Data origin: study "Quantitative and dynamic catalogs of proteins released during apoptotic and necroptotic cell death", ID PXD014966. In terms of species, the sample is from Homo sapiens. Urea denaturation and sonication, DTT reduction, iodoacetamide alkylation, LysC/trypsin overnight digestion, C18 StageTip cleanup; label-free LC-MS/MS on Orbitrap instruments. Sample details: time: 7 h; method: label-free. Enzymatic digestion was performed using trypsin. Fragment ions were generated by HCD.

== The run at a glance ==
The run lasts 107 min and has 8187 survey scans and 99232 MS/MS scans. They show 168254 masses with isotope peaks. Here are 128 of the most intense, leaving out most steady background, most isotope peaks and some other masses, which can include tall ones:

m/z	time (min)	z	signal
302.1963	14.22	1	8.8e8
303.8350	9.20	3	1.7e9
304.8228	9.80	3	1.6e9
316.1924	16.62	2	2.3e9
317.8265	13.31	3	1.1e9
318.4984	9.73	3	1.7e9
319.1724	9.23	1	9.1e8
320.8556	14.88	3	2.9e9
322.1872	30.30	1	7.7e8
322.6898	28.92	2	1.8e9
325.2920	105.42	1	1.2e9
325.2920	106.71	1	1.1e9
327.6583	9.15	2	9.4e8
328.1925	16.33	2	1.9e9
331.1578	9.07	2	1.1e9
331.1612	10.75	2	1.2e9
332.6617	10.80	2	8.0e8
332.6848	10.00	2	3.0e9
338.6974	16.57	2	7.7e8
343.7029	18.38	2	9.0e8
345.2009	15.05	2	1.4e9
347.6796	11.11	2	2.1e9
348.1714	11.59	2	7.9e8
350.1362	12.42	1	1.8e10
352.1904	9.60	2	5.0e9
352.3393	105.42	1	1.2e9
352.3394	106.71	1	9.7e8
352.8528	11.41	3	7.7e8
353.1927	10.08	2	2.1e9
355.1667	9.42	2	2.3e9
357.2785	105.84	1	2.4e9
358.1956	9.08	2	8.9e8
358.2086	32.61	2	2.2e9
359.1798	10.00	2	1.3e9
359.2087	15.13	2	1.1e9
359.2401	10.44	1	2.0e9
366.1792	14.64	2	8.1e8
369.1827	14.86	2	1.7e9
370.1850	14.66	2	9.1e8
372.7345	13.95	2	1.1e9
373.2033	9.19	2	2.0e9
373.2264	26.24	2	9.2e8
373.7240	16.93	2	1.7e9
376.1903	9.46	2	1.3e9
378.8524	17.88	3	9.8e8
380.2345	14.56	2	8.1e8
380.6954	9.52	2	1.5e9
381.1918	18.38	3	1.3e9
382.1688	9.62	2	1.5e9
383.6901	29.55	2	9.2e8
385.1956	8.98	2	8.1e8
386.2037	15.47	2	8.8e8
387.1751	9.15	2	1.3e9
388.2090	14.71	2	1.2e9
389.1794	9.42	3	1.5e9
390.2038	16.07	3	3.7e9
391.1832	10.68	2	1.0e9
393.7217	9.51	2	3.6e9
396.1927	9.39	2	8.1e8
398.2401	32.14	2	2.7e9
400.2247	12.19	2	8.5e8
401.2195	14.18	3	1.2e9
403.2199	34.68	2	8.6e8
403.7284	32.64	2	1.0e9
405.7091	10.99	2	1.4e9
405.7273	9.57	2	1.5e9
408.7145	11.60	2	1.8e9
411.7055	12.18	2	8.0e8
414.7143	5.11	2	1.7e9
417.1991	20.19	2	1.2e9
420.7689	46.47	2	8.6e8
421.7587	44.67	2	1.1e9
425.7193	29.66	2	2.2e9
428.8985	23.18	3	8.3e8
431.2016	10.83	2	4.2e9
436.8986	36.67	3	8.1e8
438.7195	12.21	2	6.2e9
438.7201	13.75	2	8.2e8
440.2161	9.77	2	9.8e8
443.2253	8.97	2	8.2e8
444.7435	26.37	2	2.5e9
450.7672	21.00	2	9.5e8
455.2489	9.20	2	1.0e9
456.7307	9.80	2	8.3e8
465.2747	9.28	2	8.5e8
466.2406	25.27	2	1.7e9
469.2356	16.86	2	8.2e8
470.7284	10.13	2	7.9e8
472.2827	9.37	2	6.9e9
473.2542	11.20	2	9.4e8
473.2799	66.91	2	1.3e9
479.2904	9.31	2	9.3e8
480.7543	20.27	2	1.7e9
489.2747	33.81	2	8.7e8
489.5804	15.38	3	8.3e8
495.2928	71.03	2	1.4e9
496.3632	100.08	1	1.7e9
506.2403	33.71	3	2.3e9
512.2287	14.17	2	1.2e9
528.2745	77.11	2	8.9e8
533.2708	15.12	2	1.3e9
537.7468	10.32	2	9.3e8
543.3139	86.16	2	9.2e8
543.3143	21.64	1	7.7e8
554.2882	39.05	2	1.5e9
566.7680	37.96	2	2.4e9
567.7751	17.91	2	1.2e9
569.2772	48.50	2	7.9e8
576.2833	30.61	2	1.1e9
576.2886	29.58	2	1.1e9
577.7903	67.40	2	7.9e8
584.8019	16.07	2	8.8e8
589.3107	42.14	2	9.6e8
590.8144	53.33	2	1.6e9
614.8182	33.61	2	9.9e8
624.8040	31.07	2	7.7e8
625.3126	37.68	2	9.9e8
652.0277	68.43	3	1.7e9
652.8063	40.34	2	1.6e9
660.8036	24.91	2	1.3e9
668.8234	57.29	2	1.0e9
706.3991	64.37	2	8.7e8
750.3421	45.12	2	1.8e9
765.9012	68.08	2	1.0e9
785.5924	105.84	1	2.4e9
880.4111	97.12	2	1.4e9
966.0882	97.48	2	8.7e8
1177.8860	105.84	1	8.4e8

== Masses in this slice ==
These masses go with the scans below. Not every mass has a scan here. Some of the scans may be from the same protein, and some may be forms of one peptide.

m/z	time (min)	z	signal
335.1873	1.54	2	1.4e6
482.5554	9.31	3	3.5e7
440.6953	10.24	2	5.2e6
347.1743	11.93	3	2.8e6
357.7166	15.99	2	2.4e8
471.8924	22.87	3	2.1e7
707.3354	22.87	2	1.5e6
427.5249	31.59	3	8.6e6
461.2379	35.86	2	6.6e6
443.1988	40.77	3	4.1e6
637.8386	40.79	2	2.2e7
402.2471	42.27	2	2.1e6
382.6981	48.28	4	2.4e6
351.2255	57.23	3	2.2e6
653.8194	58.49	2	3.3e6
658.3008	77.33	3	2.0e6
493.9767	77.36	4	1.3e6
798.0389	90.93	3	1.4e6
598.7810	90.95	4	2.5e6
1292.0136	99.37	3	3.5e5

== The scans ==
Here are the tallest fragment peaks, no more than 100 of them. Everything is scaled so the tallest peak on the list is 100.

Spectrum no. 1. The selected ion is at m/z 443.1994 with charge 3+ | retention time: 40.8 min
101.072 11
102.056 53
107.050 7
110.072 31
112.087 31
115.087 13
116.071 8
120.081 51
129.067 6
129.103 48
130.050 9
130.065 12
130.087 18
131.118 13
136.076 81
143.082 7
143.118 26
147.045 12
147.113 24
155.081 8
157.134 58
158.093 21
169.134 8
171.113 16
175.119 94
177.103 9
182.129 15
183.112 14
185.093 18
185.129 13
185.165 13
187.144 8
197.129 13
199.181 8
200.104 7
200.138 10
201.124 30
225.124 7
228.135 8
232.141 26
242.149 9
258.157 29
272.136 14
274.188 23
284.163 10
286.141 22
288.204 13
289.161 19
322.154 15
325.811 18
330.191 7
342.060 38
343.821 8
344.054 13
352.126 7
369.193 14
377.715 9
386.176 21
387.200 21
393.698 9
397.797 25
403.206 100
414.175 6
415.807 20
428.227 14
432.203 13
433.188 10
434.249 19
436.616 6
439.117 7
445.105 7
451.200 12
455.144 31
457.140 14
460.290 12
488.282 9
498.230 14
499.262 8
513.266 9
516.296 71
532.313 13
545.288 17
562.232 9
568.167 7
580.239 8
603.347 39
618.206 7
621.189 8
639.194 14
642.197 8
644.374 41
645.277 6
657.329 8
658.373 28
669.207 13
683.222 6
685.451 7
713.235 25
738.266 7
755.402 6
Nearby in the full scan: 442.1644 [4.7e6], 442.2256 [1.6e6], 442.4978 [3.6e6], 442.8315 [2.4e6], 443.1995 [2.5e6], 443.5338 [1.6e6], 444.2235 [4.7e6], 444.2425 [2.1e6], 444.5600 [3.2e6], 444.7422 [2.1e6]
Suggested sequence: AISSTEAVLNNR plus an iron(III) ion in place of three protons (+52.911 Da), site not determined (prob. 0.90)
Fragment assignments: 112.09 -> imm R-NH3 | 157.13 -> a2 | 158.09 -> y1-NH3 | 175.12 -> y1 | 185.13 -> b2 | 272.14 -> y2-NH3 | 289.16 -> y2 | 386.18 -> y3-NH3 | 403.21 -> y3 | 499.26 -> y4-NH3 | 516.30 -> y4 | 642.20 -> b6 | 713.24 -> b7

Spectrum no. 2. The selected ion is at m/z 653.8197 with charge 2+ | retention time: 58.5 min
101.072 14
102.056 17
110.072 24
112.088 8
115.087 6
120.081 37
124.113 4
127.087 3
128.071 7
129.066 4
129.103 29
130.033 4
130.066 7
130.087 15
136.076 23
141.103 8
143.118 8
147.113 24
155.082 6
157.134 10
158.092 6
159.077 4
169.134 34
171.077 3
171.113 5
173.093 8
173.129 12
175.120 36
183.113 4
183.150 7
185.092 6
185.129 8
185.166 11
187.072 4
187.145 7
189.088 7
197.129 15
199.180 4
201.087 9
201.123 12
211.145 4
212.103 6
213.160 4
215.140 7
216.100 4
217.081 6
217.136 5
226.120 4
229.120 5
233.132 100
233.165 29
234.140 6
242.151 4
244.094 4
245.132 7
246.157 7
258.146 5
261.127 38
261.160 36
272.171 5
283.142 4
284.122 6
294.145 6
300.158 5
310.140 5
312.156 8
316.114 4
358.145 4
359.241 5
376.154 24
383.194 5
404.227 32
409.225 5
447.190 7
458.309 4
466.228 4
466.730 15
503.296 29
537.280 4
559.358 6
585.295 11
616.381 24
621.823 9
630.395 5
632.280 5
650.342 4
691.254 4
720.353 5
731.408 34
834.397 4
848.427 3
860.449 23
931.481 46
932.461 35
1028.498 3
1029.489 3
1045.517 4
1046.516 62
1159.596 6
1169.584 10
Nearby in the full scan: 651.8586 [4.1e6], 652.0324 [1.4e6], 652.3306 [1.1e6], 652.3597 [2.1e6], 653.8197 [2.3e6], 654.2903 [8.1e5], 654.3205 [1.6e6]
Suggested sequence: M[Oxidation]LDAEDIVGTAR (prob. 0.99)
Fragment assignments: 102.06 -> imm E | 112.09 -> imm R-NH3 | 158.09 -> y1-NH3 | 175.12 -> y1 | 197.13 -> b2-CH4SO | 233.13 -> a2 | 246.16 -> y2 | 258.15 -> internal VGT | 261.13 -> b2 | 300.16 -> internal LDA | 312.16 -> b3-CH4SO | 316.11 -> internal DAE | 358.15 -> b3-H2O | 376.15 -> b3 | 383.19 -> b4-CH4SO | 404.23 -> y4 | 447.19 -> b4 | 503.30 -> y5 | 616.38 -> y6 | 621.82 -> p-CH4SO²⁺ | 691.25 -> b6 | 731.41 -> y7 | 860.45 -> y8 | 931.48 -> y9 | 1028.50 -> y10-H2O | 1029.49 -> y10-NH3 | 1046.52 -> y10 | 1159.60 -> y11

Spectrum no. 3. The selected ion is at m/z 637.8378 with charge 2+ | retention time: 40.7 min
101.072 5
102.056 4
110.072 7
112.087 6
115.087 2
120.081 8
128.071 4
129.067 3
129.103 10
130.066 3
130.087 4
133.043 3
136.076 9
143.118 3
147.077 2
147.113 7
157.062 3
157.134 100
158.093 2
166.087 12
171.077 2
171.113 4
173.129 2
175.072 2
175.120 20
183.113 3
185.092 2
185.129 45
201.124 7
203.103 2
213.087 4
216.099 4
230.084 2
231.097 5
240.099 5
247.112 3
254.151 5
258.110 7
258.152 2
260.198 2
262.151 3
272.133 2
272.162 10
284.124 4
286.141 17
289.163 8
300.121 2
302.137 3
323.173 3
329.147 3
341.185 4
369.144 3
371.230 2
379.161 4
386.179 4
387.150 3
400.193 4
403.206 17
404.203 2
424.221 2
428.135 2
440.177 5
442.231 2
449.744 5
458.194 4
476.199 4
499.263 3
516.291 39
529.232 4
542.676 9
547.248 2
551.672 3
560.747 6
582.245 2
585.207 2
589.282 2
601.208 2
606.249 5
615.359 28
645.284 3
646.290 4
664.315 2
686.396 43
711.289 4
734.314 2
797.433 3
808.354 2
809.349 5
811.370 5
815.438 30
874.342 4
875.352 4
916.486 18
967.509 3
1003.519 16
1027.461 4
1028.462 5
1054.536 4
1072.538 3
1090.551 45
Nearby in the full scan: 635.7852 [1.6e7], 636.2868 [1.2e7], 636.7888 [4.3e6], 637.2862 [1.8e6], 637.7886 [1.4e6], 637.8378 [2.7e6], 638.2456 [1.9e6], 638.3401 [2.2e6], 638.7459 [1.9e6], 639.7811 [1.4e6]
Compared with scan 1, this peptide measures about 52.92 Da lighter. The peaks in common include scan 1's b2, y1, y2, y3 and y4. Moved by the same mass: scan 1's b6 to 589.28.
Suggested sequence: AISSTEAVLNNR (prob. 0.99)
Fragment assignments: 102.06 -> imm E | 112.09 -> imm R-NH3 | 143.12 -> internal AV-CO | 147.08 -> internal SS-CO | 157.06 -> internal SS-H2O | 157.13 -> a2 | 158.09 -> y1-NH3 | 171.11 -> internal AV | 173.13 -> internal IS-CO | 175.07 -> internal SS | 175.12 -> y1 | 183.11 -> internal IS-H2O | 185.13 -> b2 | 201.12 -> internal IS | 203.10 -> internal TE-CO | 213.09 -> internal TE-H2O | 231.10 -> internal TE | 254.15 -> b3-H2O | 272.13 -> y2-NH3 | 272.16 -> b3 | 284.12 -> internal TEA-H2O | 289.16 -> y2 | 302.14 -> internal TEA | 341.19 -> b4-H2O | 386.18 -> y3-NH3 | 403.21 -> y3 | 442.23 -> b5-H2O | 449.74 -> y8-H2O²⁺ | 499.26 -> y4-NH3 | 516.29 -> y4 | 589.28 -> b6 | 615.36 -> y5 | 686.40 -> y6 | 797.43 -> y7-H2O | 815.44 -> y7 | 916.49 -> y8 | 1003.52 -> y9 | 1072.54 -> y10-H2O | 1090.55 -> y10

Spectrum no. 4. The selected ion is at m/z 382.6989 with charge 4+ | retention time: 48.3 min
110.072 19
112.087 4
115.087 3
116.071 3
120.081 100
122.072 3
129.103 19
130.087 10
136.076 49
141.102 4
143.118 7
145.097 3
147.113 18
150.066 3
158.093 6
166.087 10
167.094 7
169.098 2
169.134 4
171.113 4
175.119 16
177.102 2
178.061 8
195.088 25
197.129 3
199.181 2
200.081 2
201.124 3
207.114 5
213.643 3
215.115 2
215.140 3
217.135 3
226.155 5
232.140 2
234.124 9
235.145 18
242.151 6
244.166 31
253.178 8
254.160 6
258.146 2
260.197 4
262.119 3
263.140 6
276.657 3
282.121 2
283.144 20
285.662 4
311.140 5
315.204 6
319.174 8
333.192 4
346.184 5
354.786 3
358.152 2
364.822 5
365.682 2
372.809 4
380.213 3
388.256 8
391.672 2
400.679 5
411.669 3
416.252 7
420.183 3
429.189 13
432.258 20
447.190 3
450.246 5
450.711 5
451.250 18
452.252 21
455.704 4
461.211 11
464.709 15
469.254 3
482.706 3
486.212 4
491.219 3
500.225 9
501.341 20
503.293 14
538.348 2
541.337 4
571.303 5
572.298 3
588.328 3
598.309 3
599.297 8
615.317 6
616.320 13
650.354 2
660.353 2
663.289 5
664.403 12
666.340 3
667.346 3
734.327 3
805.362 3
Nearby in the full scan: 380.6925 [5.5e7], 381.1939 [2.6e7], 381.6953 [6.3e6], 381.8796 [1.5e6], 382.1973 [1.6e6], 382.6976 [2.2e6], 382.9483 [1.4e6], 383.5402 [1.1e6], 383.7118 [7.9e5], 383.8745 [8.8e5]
Suggested sequence: GHSFSFHGAALTAPK (prob. 0.99)
Fragment assignments: 110.07 -> imm H | 120.08 -> imm F | 129.10 -> y1-H2O | 130.09 -> y1-NH3 | 147.11 -> y1 | 167.09 -> a2 | 195.09 -> b2 | 226.16 -> y2-H2O | 244.17 -> y2 | 282.12 -> b3 | 315.20 -> y3 | 391.67 -> b7-H2O²⁺ | 400.68 -> b7²⁺ | 416.25 -> y4 | 420.18 -> b8-H2O²⁺ | 429.19 -> b4 | 455.70 -> b9-H2O²⁺ | 464.71 -> b9²⁺ | 491.22 -> b10-H2O²⁺ | 500.23 -> b10²⁺ | 615.32 -> y12-NH3²⁺ | 663.29 -> b6 | 667.35 -> y13²⁺

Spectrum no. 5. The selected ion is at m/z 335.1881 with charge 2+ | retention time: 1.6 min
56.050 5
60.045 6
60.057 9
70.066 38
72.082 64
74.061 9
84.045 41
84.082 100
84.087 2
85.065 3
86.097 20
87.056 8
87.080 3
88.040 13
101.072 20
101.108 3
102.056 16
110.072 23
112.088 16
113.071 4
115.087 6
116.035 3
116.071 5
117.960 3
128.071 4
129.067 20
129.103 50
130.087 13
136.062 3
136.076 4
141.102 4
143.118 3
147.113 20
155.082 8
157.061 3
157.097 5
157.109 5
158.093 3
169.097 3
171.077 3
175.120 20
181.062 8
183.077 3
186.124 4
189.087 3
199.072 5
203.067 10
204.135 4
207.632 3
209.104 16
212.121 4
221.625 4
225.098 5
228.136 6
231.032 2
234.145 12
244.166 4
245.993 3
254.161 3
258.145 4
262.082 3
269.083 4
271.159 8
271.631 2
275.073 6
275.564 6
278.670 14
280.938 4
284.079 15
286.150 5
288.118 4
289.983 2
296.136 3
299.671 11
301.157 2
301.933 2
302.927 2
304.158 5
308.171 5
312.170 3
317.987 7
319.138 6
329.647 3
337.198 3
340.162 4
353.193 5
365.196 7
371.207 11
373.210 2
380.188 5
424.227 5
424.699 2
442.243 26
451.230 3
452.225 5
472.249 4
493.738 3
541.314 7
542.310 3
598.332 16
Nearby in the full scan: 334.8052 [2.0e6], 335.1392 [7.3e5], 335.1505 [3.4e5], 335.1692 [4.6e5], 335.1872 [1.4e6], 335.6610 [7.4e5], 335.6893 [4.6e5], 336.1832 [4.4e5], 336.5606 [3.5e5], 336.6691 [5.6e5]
Suggested sequence: AGVAHSK (prob. 0.98)
Fragment assignments: 60.05 -> imm S | 72.08 -> imm V | 84.08 -> imm K-NH3 | 101.07 -> a2 | 101.11 -> imm K | 110.07 -> imm H | 129.07 -> b2 | 129.10 -> y1-H2O | 130.09 -> y1-NH3 | 147.11 -> y1 | 221.63 -> y4²⁺ | 228.14 -> b3 | 234.15 -> y2 | 271.16 -> y5²⁺ | 296.14 -> internal AHS | 299.67 -> y6²⁺ | 308.17 -> internal VAH | 353.19 -> y3-H2O | 365.20 -> internal GVAH | 371.21 -> y3 | 424.23 -> y4-H2O | 442.24 -> y4 | 541.31 -> y5 | 598.33 -> y6

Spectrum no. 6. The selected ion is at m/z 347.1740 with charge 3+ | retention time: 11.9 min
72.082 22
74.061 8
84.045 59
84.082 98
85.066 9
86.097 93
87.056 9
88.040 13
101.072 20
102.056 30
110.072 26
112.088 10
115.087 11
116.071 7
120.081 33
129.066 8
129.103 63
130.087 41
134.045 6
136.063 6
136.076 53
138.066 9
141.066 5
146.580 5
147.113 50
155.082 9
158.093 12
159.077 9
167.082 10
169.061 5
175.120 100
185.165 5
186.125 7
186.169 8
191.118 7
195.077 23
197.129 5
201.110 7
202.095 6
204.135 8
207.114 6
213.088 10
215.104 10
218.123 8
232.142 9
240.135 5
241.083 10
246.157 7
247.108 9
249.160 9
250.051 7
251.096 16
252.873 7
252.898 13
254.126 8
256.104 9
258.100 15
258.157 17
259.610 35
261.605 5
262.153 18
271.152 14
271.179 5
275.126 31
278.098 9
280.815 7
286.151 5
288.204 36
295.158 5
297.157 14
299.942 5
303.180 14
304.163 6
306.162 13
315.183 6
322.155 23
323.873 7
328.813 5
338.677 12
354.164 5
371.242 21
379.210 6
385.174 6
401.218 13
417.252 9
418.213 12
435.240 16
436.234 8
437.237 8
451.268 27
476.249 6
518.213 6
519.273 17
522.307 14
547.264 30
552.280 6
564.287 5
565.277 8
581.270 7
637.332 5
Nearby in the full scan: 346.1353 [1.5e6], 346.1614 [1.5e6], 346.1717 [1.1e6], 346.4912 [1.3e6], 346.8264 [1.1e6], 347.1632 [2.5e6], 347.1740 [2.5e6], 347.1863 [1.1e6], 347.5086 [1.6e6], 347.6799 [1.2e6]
Suggested sequence: HHQDAYIR (prob. 0.99)
Fragment assignments: 84.05 -> imm Q-NH3 | 86.10 -> imm L/I | 88.04 -> imm D | 101.07 -> imm Q | 110.07 -> imm H | 112.09 -> imm R-NH3 | 136.08 -> imm Y | 138.07 -> b2²⁺ | 158.09 -> y1-NH3 | 175.12 -> y1 | 202.10 -> b3²⁺ | 251.10 -> b4-NH3²⁺ | 259.61 -> b4²⁺ | 271.18 -> y2-NH3 | 275.13 -> b2 | 288.20 -> y2 | 385.17 -> b3-H2O | 451.27 -> y3 | 518.21 -> b4 | 522.31 -> y4 | 637.33 -> y5

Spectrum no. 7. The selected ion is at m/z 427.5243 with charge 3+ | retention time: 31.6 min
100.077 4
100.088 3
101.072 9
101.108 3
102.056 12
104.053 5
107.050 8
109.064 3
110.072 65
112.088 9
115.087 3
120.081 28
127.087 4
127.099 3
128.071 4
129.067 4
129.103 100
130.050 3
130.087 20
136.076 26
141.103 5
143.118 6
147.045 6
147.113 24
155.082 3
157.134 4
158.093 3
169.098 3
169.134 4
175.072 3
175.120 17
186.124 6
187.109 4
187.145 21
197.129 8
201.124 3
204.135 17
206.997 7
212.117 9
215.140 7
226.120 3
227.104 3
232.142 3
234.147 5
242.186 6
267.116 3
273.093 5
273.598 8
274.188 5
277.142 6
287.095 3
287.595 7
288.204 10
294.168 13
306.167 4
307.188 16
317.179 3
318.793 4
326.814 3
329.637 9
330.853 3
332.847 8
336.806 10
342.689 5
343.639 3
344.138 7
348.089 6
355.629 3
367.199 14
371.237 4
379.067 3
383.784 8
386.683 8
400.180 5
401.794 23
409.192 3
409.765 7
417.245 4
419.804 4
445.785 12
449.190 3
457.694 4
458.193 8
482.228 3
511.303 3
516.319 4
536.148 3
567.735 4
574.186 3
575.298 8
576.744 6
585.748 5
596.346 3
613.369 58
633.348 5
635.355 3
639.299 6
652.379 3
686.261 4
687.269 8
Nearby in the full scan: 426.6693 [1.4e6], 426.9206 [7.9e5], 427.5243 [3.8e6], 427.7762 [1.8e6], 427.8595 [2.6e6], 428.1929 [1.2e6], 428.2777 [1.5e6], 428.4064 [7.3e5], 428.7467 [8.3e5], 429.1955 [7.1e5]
Suggested sequence: HRPELIDYGK with an iron(III) ion in place of three protons (+52.911 Da) (unlocalised) (prob. 0.90)
Fragment assignments: 101.11 -> imm K | 110.07 -> imm H | 112.09 -> imm R-NH3 | 129.10 -> y1-H2O | 130.09 -> y1-NH3 | 136.08 -> imm Y | 147.11 -> y1 | 186.12 -> y2-H2O | 187.11 -> y2-NH3 | 204.14 -> y2 | 277.14 -> b2-NH3 | 287.10 -> b4²⁺ | 294.17 -> b2 | 343.64 -> b5²⁺ | 367.20 -> y3 | 400.18 -> b6²⁺ | 457.69 -> b7²⁺ | 482.23 -> y4 | 567.74 -> b9²⁺ | 686.26 -> b5

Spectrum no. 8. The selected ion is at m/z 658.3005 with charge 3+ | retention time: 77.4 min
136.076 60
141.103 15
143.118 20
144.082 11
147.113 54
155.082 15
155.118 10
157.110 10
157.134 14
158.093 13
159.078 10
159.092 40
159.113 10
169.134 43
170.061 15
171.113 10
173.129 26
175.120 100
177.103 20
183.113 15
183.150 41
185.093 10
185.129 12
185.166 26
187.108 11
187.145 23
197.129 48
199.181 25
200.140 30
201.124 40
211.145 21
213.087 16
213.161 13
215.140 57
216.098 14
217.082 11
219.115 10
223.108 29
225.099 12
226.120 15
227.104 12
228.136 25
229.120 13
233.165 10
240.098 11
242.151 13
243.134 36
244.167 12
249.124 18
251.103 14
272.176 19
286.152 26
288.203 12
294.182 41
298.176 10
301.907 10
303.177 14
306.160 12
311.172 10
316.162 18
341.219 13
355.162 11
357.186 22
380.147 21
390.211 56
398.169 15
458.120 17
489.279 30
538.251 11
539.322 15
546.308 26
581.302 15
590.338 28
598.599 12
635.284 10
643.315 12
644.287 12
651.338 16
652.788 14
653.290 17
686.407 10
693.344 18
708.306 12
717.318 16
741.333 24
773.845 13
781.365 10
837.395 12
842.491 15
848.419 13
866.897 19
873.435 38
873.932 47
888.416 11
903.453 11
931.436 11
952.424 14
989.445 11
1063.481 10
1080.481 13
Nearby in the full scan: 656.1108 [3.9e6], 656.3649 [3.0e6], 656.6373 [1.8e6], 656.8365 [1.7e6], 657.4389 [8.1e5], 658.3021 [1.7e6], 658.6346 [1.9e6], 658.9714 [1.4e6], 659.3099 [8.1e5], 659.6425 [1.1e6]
Suggested sequence: NLIEPEQC[Carbamidomethyl]TFC[Carbamidomethyl]FTASR (prob. 0.90)
Fragment assignments: 157.11 -> y1-H2O | 158.09 -> y1-NH3 | 175.12 -> y1 | 200.14 -> a2 | 228.14 -> b2 | 316.16 -> y3-NH3 | 341.22 -> b3 | 581.30 -> y5 | 741.33 -> y6 | 888.42 -> y7 | 989.45 -> y8

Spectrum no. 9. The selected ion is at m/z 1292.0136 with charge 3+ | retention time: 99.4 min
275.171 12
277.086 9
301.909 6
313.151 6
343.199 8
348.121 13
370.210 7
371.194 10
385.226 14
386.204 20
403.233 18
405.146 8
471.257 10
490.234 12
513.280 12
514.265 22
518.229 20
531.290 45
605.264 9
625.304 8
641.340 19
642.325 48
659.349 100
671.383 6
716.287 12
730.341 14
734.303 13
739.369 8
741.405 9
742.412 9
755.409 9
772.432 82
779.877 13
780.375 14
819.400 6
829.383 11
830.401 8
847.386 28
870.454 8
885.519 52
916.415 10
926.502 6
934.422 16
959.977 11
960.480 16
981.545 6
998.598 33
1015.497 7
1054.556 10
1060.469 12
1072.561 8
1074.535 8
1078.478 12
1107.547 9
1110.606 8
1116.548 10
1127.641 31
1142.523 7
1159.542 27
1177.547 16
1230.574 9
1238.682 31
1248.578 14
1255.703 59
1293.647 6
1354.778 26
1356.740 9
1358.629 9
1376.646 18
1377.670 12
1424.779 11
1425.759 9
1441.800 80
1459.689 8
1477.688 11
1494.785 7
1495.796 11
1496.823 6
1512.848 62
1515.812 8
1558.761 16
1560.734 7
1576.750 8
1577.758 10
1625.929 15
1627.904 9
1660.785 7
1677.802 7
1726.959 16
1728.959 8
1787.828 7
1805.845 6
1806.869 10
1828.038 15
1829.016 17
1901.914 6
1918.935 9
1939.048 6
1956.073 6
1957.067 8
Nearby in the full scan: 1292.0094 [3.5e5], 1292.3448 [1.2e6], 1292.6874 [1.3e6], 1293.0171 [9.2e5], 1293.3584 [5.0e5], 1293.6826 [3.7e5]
Suggested sequence: M[Oxidation]EAGLSELSGSVAQTVTQLQTTLASVQELLIQQQQK (prob. 0.99)
Fragment assignments: 275.17 -> y2 | 277.09 -> b2 | 343.20 -> internal TQL | 348.12 -> b3 | 370.21 -> internal QLQ | 371.19 -> internal QEL | 386.20 -> y3-NH3 | 403.23 -> y3 | 405.15 -> b4 | 471.26 -> internal TQLQ | 490.23 -> a5 | 513.28 -> y4-H2O | 514.27 -> y4-NH3 | 518.23 -> b5 | 531.29 -> y4 | 605.26 -> b6 | 642.33 -> y5-NH3 | 659.35 -> y5 | 716.29 -> b7-H2O | 734.30 -> b7 | 755.41 -> y6-NH3 | 772.43 -> y6 | 829.38 -> b8-H2O | 847.39 -> b8 | 885.52 -> y7 | 916.42 -> b9-H2O | 934.42 -> b9 | 998.60 -> y8 | 1060.47 -> b11-H2O | 1078.48 -> b11 | 1110.61 -> y9-NH3 | 1127.64 -> y9 | 1159.54 -> b12-H2O | 1177.55 -> b12 | 1230.57 -> b13-H2O | 1238.68 -> y10-NH3 | 1248.58 -> b13 | 1255.70 -> y10 | 1354.78 -> y11 | 1358.63 -> b14-H2O | 1376.65 -> b14 | 1424.78 -> y12-NH3 | 1441.80 -> y12 | 1459.69 -> b15-H2O | 1477.69 -> b15 | 1495.80 -> y13-NH3 | 1512.85 -> y13 | 1558.76 -> b16-H2O | 1576.75 -> b16 | 1577.76 -> b16 iso1 | 1625.93 -> y14 | 1660.79 -> b17-NH3 | 1677.80 -> b17 | 1726.96 -> y15 | 1787.83 -> b18-H2O | 1805.85 -> b18 | 1828.04 -> y16 | 1901.91 -> b19-NH3 | 1918.94 -> b19 | 1939.05 -> y17-NH3 | 1956.07 -> y17 | 1957.07 -> y17 iso1

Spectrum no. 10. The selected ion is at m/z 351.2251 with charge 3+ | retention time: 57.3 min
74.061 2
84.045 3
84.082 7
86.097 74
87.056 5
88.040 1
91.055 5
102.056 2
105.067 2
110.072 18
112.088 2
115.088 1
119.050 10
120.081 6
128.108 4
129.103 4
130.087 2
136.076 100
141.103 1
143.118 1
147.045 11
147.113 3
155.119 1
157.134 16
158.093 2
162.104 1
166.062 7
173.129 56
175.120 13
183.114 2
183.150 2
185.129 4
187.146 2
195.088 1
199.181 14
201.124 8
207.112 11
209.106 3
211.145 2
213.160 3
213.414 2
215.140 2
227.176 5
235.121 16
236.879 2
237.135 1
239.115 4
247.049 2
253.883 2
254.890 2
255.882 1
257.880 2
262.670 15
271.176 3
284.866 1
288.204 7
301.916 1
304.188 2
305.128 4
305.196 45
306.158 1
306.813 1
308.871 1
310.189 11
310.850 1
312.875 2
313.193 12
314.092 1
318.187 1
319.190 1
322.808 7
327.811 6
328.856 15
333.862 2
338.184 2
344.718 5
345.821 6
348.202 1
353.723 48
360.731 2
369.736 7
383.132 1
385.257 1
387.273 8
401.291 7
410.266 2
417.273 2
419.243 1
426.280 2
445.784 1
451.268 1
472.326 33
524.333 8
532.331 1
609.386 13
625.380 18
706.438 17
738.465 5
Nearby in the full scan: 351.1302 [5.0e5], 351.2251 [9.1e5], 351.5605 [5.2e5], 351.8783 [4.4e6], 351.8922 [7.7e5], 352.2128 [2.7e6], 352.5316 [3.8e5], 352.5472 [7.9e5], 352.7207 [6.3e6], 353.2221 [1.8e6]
Suggested sequence: SIILTHVIR (prob. 0.99)
Fragment assignments: 74.06 -> imm T | 86.10 -> imm L/I | 110.07 -> imm H | 112.09 -> imm R-NH3 | 158.09 -> y1-NH3 | 173.13 -> a2 | 175.12 -> y1 | 183.11 -> b2-H2O | 201.12 -> b2 | 262.67 -> y4²⁺ | 271.18 -> y2-NH3 | 288.20 -> y2 | 304.19 -> y5-H2O²⁺ | 313.19 -> y5²⁺ | 338.18 -> internal THV | 360.73 -> y6-H2O²⁺ | 369.74 -> y6²⁺ | 387.27 -> y3 | 417.27 -> y7-H2O²⁺ | 426.28 -> y7²⁺ | 451.27 -> internal LTHV | 524.33 -> y4 | 625.38 -> y5 | 738.47 -> y6

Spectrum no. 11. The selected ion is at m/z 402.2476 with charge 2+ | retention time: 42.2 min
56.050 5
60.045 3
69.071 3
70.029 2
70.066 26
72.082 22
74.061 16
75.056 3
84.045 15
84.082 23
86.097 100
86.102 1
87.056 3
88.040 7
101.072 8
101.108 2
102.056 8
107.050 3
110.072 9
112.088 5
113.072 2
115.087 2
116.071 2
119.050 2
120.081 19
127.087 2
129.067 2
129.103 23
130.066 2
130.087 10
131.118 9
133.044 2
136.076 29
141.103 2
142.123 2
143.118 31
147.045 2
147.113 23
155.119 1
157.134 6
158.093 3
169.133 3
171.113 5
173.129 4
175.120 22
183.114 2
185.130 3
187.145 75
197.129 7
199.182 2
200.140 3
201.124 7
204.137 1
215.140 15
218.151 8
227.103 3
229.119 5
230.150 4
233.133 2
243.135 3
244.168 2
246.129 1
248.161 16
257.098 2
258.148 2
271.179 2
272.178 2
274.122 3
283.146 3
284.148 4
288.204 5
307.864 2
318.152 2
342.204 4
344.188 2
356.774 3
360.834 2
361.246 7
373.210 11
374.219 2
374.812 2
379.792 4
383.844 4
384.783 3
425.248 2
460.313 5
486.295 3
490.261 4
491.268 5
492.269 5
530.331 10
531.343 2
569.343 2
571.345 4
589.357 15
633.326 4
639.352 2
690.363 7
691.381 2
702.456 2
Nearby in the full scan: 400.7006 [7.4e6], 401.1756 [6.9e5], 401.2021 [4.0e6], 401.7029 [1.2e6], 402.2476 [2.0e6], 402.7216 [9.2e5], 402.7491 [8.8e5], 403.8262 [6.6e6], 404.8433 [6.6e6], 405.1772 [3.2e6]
Suggested sequence: TLEVLTK (prob. 0.99)
Fragment assignments: 72.08 -> imm V | 74.06 -> a1 | 84.05 -> imm E-H2O | 84.08 -> imm K-NH3 | 86.10 -> imm L/I | 101.11 -> imm K | 102.06 -> imm E | 129.10 -> y1-H2O | 130.09 -> y1-NH3 | 147.11 -> y1 | 187.15 -> a2 | 197.13 -> b2-H2O | 201.12 -> internal EV-CO | 215.14 -> b2 | 229.12 -> internal EV | 230.15 -> y2-H2O | 243.14 -> internal LE | 248.16 -> y2 | 342.20 -> internal LEV | 361.25 -> y3 | 460.31 -> y4 | 571.35 -> y5-H2O | 589.36 -> y5

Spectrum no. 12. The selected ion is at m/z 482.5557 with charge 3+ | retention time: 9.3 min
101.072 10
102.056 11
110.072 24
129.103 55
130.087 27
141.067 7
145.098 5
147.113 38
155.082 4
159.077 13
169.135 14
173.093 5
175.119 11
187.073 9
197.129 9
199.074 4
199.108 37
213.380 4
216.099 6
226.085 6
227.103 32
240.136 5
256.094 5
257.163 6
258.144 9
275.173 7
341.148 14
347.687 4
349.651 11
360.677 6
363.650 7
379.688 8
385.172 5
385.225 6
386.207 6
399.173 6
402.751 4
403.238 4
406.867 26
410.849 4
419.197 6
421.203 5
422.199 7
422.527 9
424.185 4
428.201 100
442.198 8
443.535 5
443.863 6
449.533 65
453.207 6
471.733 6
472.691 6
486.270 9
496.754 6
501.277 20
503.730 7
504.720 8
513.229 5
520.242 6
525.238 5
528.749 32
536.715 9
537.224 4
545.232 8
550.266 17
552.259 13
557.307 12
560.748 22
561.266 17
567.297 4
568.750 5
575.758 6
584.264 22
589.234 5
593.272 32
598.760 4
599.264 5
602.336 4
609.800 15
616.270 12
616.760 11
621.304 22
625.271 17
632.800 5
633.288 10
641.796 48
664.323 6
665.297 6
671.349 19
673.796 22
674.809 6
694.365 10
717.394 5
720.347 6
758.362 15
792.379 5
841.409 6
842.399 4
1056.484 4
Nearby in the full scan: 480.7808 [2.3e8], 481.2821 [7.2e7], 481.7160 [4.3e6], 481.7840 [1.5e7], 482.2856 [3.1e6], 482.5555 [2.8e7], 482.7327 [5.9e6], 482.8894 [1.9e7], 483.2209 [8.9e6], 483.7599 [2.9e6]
Suggested sequence: VPENTM[Oxidation]HAM[Oxidation]QQK (prob. 0.99)
Fragment assignments: 101.07 -> imm Q | 102.06 -> imm E | 110.07 -> imm H | 129.10 -> y1-H2O | 130.09 -> y1-NH3 | 147.11 -> y1 | 169.14 -> a2 | 197.13 -> b2 | 257.16 -> y2-H2O | 258.14 -> y2-NH3 | 275.17 -> y2 | 341.15 -> internal PEN | 347.69 -> y6-CH4SO²⁺ | 379.69 -> y6²⁺ | 386.21 -> y3-NH3 | 421.20 -> y7-CH4SO²⁺ | 422.20 -> b4-H2O | 442.20 -> internal PENT | 449.53 -> y11³⁺ | 453.21 -> y7²⁺ | 486.27 -> y4-CH4SO | 503.73 -> y8²⁺ | 528.75 -> y9-CH4SO²⁺ | 550.27 -> y4 | 557.31 -> y5-CH4SO | 560.75 -> y9²⁺ | 589.23 -> internal PENTM[Oxidation] | 593.27 -> y10-CH4SO²⁺ | 616.27 -> y10-H2O²⁺ | 616.76 -> y10-NH3²⁺ | 621.30 -> y5 | 625.27 -> y10²⁺ | 641.80 -> y11-CH4SO²⁺ | 673.80 -> y11²⁺ | 694.37 -> y6-CH4SO | 758.36 -> y6

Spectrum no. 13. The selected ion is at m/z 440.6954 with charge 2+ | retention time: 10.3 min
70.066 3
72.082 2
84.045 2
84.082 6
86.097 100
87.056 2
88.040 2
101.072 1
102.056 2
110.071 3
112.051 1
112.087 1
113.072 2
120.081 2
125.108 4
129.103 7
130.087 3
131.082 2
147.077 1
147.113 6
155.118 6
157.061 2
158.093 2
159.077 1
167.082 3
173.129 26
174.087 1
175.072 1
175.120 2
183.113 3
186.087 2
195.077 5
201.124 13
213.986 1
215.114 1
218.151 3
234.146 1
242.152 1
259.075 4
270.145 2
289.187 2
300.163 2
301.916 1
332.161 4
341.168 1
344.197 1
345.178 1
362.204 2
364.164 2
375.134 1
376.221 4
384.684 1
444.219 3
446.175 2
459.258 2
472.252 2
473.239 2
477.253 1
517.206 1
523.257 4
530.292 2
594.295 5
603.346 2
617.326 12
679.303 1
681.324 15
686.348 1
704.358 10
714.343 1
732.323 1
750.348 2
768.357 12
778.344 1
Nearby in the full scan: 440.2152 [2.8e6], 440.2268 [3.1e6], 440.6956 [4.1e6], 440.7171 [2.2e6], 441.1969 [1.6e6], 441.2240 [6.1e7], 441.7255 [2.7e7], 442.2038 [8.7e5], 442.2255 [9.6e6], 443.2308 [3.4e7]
Suggested sequence: NSSDLGC[Carbamidomethyl]K (prob. 0.90)
Fragment assignments: 84.08 -> imm K-NH3 | 86.10 -> imm L/I | 87.06 -> a1 | 88.04 -> imm D | 129.10 -> y1-H2O | 130.09 -> y1-NH3 | 147.11 -> y1 | 174.09 -> a2 | 364.16 -> y3 | 477.25 -> y4 | 679.30 -> y6
Likely interfering peptide: LSSAM[Oxidation]SAAK, charge 2, m/z 441.22; its peaks: 201.12 -> b2 | 218.15 -> y2 | 289.19 -> y3 | 376.22 -> y4 | 523.26 -> y5 | 594.30 -> y6 | 681.32 -> y7 | 768.36 -> y8

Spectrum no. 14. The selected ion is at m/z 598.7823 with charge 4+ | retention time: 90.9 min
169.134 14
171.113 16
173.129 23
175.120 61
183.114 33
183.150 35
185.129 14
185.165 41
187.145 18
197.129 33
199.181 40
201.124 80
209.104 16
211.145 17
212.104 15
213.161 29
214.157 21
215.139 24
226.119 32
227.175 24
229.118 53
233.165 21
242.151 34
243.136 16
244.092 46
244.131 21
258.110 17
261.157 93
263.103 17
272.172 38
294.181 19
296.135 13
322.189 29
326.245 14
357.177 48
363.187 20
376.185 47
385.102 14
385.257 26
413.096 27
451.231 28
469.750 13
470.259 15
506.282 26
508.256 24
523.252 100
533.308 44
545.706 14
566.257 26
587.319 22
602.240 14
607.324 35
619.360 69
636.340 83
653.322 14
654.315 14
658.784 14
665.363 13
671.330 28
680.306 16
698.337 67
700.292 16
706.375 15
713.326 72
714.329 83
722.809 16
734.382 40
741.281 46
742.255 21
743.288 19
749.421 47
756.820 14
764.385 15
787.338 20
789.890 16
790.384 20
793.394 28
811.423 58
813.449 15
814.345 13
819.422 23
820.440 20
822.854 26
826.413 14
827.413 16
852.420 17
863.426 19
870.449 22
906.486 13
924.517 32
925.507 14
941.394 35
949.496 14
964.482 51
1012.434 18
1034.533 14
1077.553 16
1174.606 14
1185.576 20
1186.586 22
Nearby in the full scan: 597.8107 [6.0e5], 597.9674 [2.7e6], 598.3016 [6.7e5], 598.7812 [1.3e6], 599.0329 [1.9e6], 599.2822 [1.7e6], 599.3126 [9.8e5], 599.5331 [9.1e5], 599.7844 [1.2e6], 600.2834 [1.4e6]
Suggested sequence: IDQLEGDHQLIQEALIFDNK plus an iron(III) ion in place of three protons (+52.911 Da), site not determined (prob. 0.90)
Fragment assignments: 201.12 -> a2 | 229.12 -> b2 | 244.13 -> y2-NH3 | 261.16 -> y2 | 357.18 -> b3 | 376.19 -> y3 | 470.26 -> b4 | 523.25 -> y4 | 587.32 -> y10-NH3²⁺ | 636.34 -> y5 | 749.42 -> y6 | 820.44 -> y7 | 949.50 -> y8 | 1077.55 -> y9

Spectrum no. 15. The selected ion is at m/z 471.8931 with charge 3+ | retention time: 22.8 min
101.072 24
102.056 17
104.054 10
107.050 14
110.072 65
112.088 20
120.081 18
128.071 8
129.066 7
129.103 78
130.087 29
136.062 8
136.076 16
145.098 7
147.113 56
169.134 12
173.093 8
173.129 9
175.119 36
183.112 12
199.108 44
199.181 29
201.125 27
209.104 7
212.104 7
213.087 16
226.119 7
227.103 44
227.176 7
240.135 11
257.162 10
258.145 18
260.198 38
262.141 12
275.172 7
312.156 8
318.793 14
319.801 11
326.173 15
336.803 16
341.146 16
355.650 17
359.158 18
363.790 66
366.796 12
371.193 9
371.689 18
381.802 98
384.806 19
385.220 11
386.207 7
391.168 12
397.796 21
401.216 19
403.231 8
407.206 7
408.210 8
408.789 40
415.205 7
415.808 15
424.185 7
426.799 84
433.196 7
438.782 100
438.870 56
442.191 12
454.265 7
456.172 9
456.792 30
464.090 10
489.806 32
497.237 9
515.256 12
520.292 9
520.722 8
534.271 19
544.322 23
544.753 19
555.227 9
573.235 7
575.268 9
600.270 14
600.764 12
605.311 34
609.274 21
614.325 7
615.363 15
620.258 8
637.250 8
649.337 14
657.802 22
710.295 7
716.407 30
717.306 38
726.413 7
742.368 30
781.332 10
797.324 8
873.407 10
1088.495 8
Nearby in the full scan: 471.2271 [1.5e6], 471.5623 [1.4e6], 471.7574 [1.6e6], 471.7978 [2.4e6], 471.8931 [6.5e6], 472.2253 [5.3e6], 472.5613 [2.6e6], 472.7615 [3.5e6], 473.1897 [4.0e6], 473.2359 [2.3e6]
Compared with scan 12, the neutral mass is about 31.99 Da lighter. Shared peaks include that scan's y1 and y2. Shifted by that mass, divided by the ion's charge: scan 12's y9²⁺ to 544.75, y10²⁺ to 609.27, y11²⁺ to 657.80, y11³⁺ to 438.87.
Suggested sequence: VPENTMHAMQQK (prob. 0.99)
Fragment assignments: 101.07 -> imm Q | 102.06 -> imm E | 104.05 -> imm M | 110.07 -> imm H | 129.10 -> y1-H2O | 130.09 -> y1-NH3 | 147.11 -> y1 | 169.13 -> a2 | 257.16 -> y2-H2O | 258.15 -> y2-NH3 | 275.17 -> y2 | 326.17 -> b3 | 341.15 -> internal PEN | 371.69 -> y6²⁺ | 385.22 -> y3-H2O | 386.21 -> y3-NH3 | 403.23 -> y3 | 438.87 -> y11³⁺ | 534.27 -> y4 | 544.75 -> y9²⁺ | 573.24 -> internal PENTM | 600.27 -> y10-H2O²⁺ | 600.76 -> y10-NH3²⁺ | 605.31 -> y5 | 609.27 -> y10²⁺ | 657.80 -> y11²⁺ | 710.30 -> internal PENTMH | 742.37 -> y6 | 873.41 -> y7 | 1088.50 -> y9

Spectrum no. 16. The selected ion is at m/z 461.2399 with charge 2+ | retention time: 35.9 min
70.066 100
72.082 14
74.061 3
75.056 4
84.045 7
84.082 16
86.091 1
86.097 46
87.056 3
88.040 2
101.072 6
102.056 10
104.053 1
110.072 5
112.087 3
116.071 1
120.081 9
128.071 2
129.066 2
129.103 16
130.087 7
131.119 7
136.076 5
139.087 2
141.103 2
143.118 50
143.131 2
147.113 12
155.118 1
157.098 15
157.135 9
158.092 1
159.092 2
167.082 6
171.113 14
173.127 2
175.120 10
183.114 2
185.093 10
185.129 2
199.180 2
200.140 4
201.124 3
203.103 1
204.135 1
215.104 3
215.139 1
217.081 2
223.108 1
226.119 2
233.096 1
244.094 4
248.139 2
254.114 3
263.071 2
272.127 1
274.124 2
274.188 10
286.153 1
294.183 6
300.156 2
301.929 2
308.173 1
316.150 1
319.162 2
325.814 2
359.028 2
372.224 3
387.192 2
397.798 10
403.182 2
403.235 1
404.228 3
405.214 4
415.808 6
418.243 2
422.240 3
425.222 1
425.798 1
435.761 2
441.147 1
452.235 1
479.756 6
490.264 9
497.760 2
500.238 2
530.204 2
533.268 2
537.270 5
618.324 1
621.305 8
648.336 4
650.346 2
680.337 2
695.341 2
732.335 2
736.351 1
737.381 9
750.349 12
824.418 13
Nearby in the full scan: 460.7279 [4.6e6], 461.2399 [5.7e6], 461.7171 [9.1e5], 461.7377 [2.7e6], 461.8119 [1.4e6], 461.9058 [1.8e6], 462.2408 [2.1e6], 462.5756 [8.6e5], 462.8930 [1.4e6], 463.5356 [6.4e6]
Suggested sequence: PSSLDQFK (prob. 0.99)
Fragment assignments: 70.07 -> imm P | 84.05 -> imm Q-NH3 | 84.08 -> imm K-NH3 | 86.10 -> imm L/I | 88.04 -> imm D | 101.07 -> imm Q | 120.08 -> imm F | 129.10 -> y1-H2O | 130.09 -> y1-NH3 | 147.11 -> y1 | 157.10 -> a2 | 167.08 -> b2-H2O | 183.11 -> internal SL-H2O | 185.09 -> b2 | 201.12 -> internal SL | 244.09 -> internal DQ | 254.11 -> b3-H2O | 272.13 -> b3 | 294.18 -> y2 | 316.15 -> internal SLD | 403.18 -> internal SSLD | 404.23 -> y3-H2O | 405.21 -> y3-NH3 | 422.24 -> y3 | 452.24 -> p-H2O²⁺ | 500.24 -> b5 | 537.27 -> y4 | 650.35 -> y5 | 737.38 -> y6 | 824.42 -> y7

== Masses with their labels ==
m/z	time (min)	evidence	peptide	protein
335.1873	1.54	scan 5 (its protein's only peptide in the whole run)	AGVAHSK	MED15 (rests on one peptide)
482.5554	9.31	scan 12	VPENTM[Oxidation]HAM[Oxidation]QQK	ACTN1
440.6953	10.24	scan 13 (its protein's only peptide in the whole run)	NSSDLGC[Carbamidomethyl]K	MRGBP (rests on one peptide)
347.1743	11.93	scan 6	HHQDAYIR	ELMO1
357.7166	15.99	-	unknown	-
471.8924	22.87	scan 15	VPENTMHAMQQK	ACTN1
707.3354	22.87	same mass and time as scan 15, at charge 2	VPENTMHAMQQK	ACTN1
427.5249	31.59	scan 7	HRPELIDYGK and an iron(III) ion in place of three protons (+52.911 Da), position not fixed by the fragments	ACTN1
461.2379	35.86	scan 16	PSSLDQFK	ELMO1
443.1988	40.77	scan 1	AISSTEAVLNNR with an iron(III) ion in place of three protons (+52.911 Da); the site is not settled	RBM26 (or a close relative)
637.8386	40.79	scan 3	AISSTEAVLNNR	RBM26 (or a close relative)
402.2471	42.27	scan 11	TLEVLTK	RBM26 (or a close relative)
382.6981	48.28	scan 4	GHSFSFHGAALTAPK	H6PD
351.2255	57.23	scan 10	SIILTHVIR	ELMO1
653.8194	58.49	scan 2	M[Oxidation]LDAEDIVGTAR	ACTN1
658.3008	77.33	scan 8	NLIEPEQC[Carbamidomethyl]TFC[Carbamidomethyl]FTASR	USP19
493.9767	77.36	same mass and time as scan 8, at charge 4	NLIEPEQC[Carbamidomethyl]TFC[Carbamidomethyl]FTASR	USP19
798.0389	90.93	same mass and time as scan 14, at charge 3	IDQLEGDHQLIQEALIFDNK, carrying an iron(III) ion in place of three protons (+52.911 Da) at an undetermined site	ACTN1
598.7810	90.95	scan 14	IDQLEGDHQLIQEALIFDNK + an iron(III) ion in place of three protons (+52.911 Da) (site open)	ACTN1
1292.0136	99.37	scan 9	M[Oxidation]EAGLSELSGSVAQTVTQLQTTLASVQELLIQQQQK	PEX14

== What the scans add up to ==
- Scans 1, 3 and 11: 2 peptides of RNA-binding protein 26 (RBM26, Q5T8P6). These scans cover residues 586-597 and 776-782 of its 1007 residues. Each could also come from a close relative.
- Scans 2, 7, 12, 14 and 15: 4 peptides of Alpha-actinin-1 (ACTN1, P12814). These scans cover residues 186-195, 221-232, 301-312 and 685-704 of its 892 residues.
- Scans 6, 10 and 16: 3 peptides of Engulfment and cell motility protein 1 (ELMO1, Q92556). These scans cover residues 273-281, 390-397 and 496-503 of its 727 residues.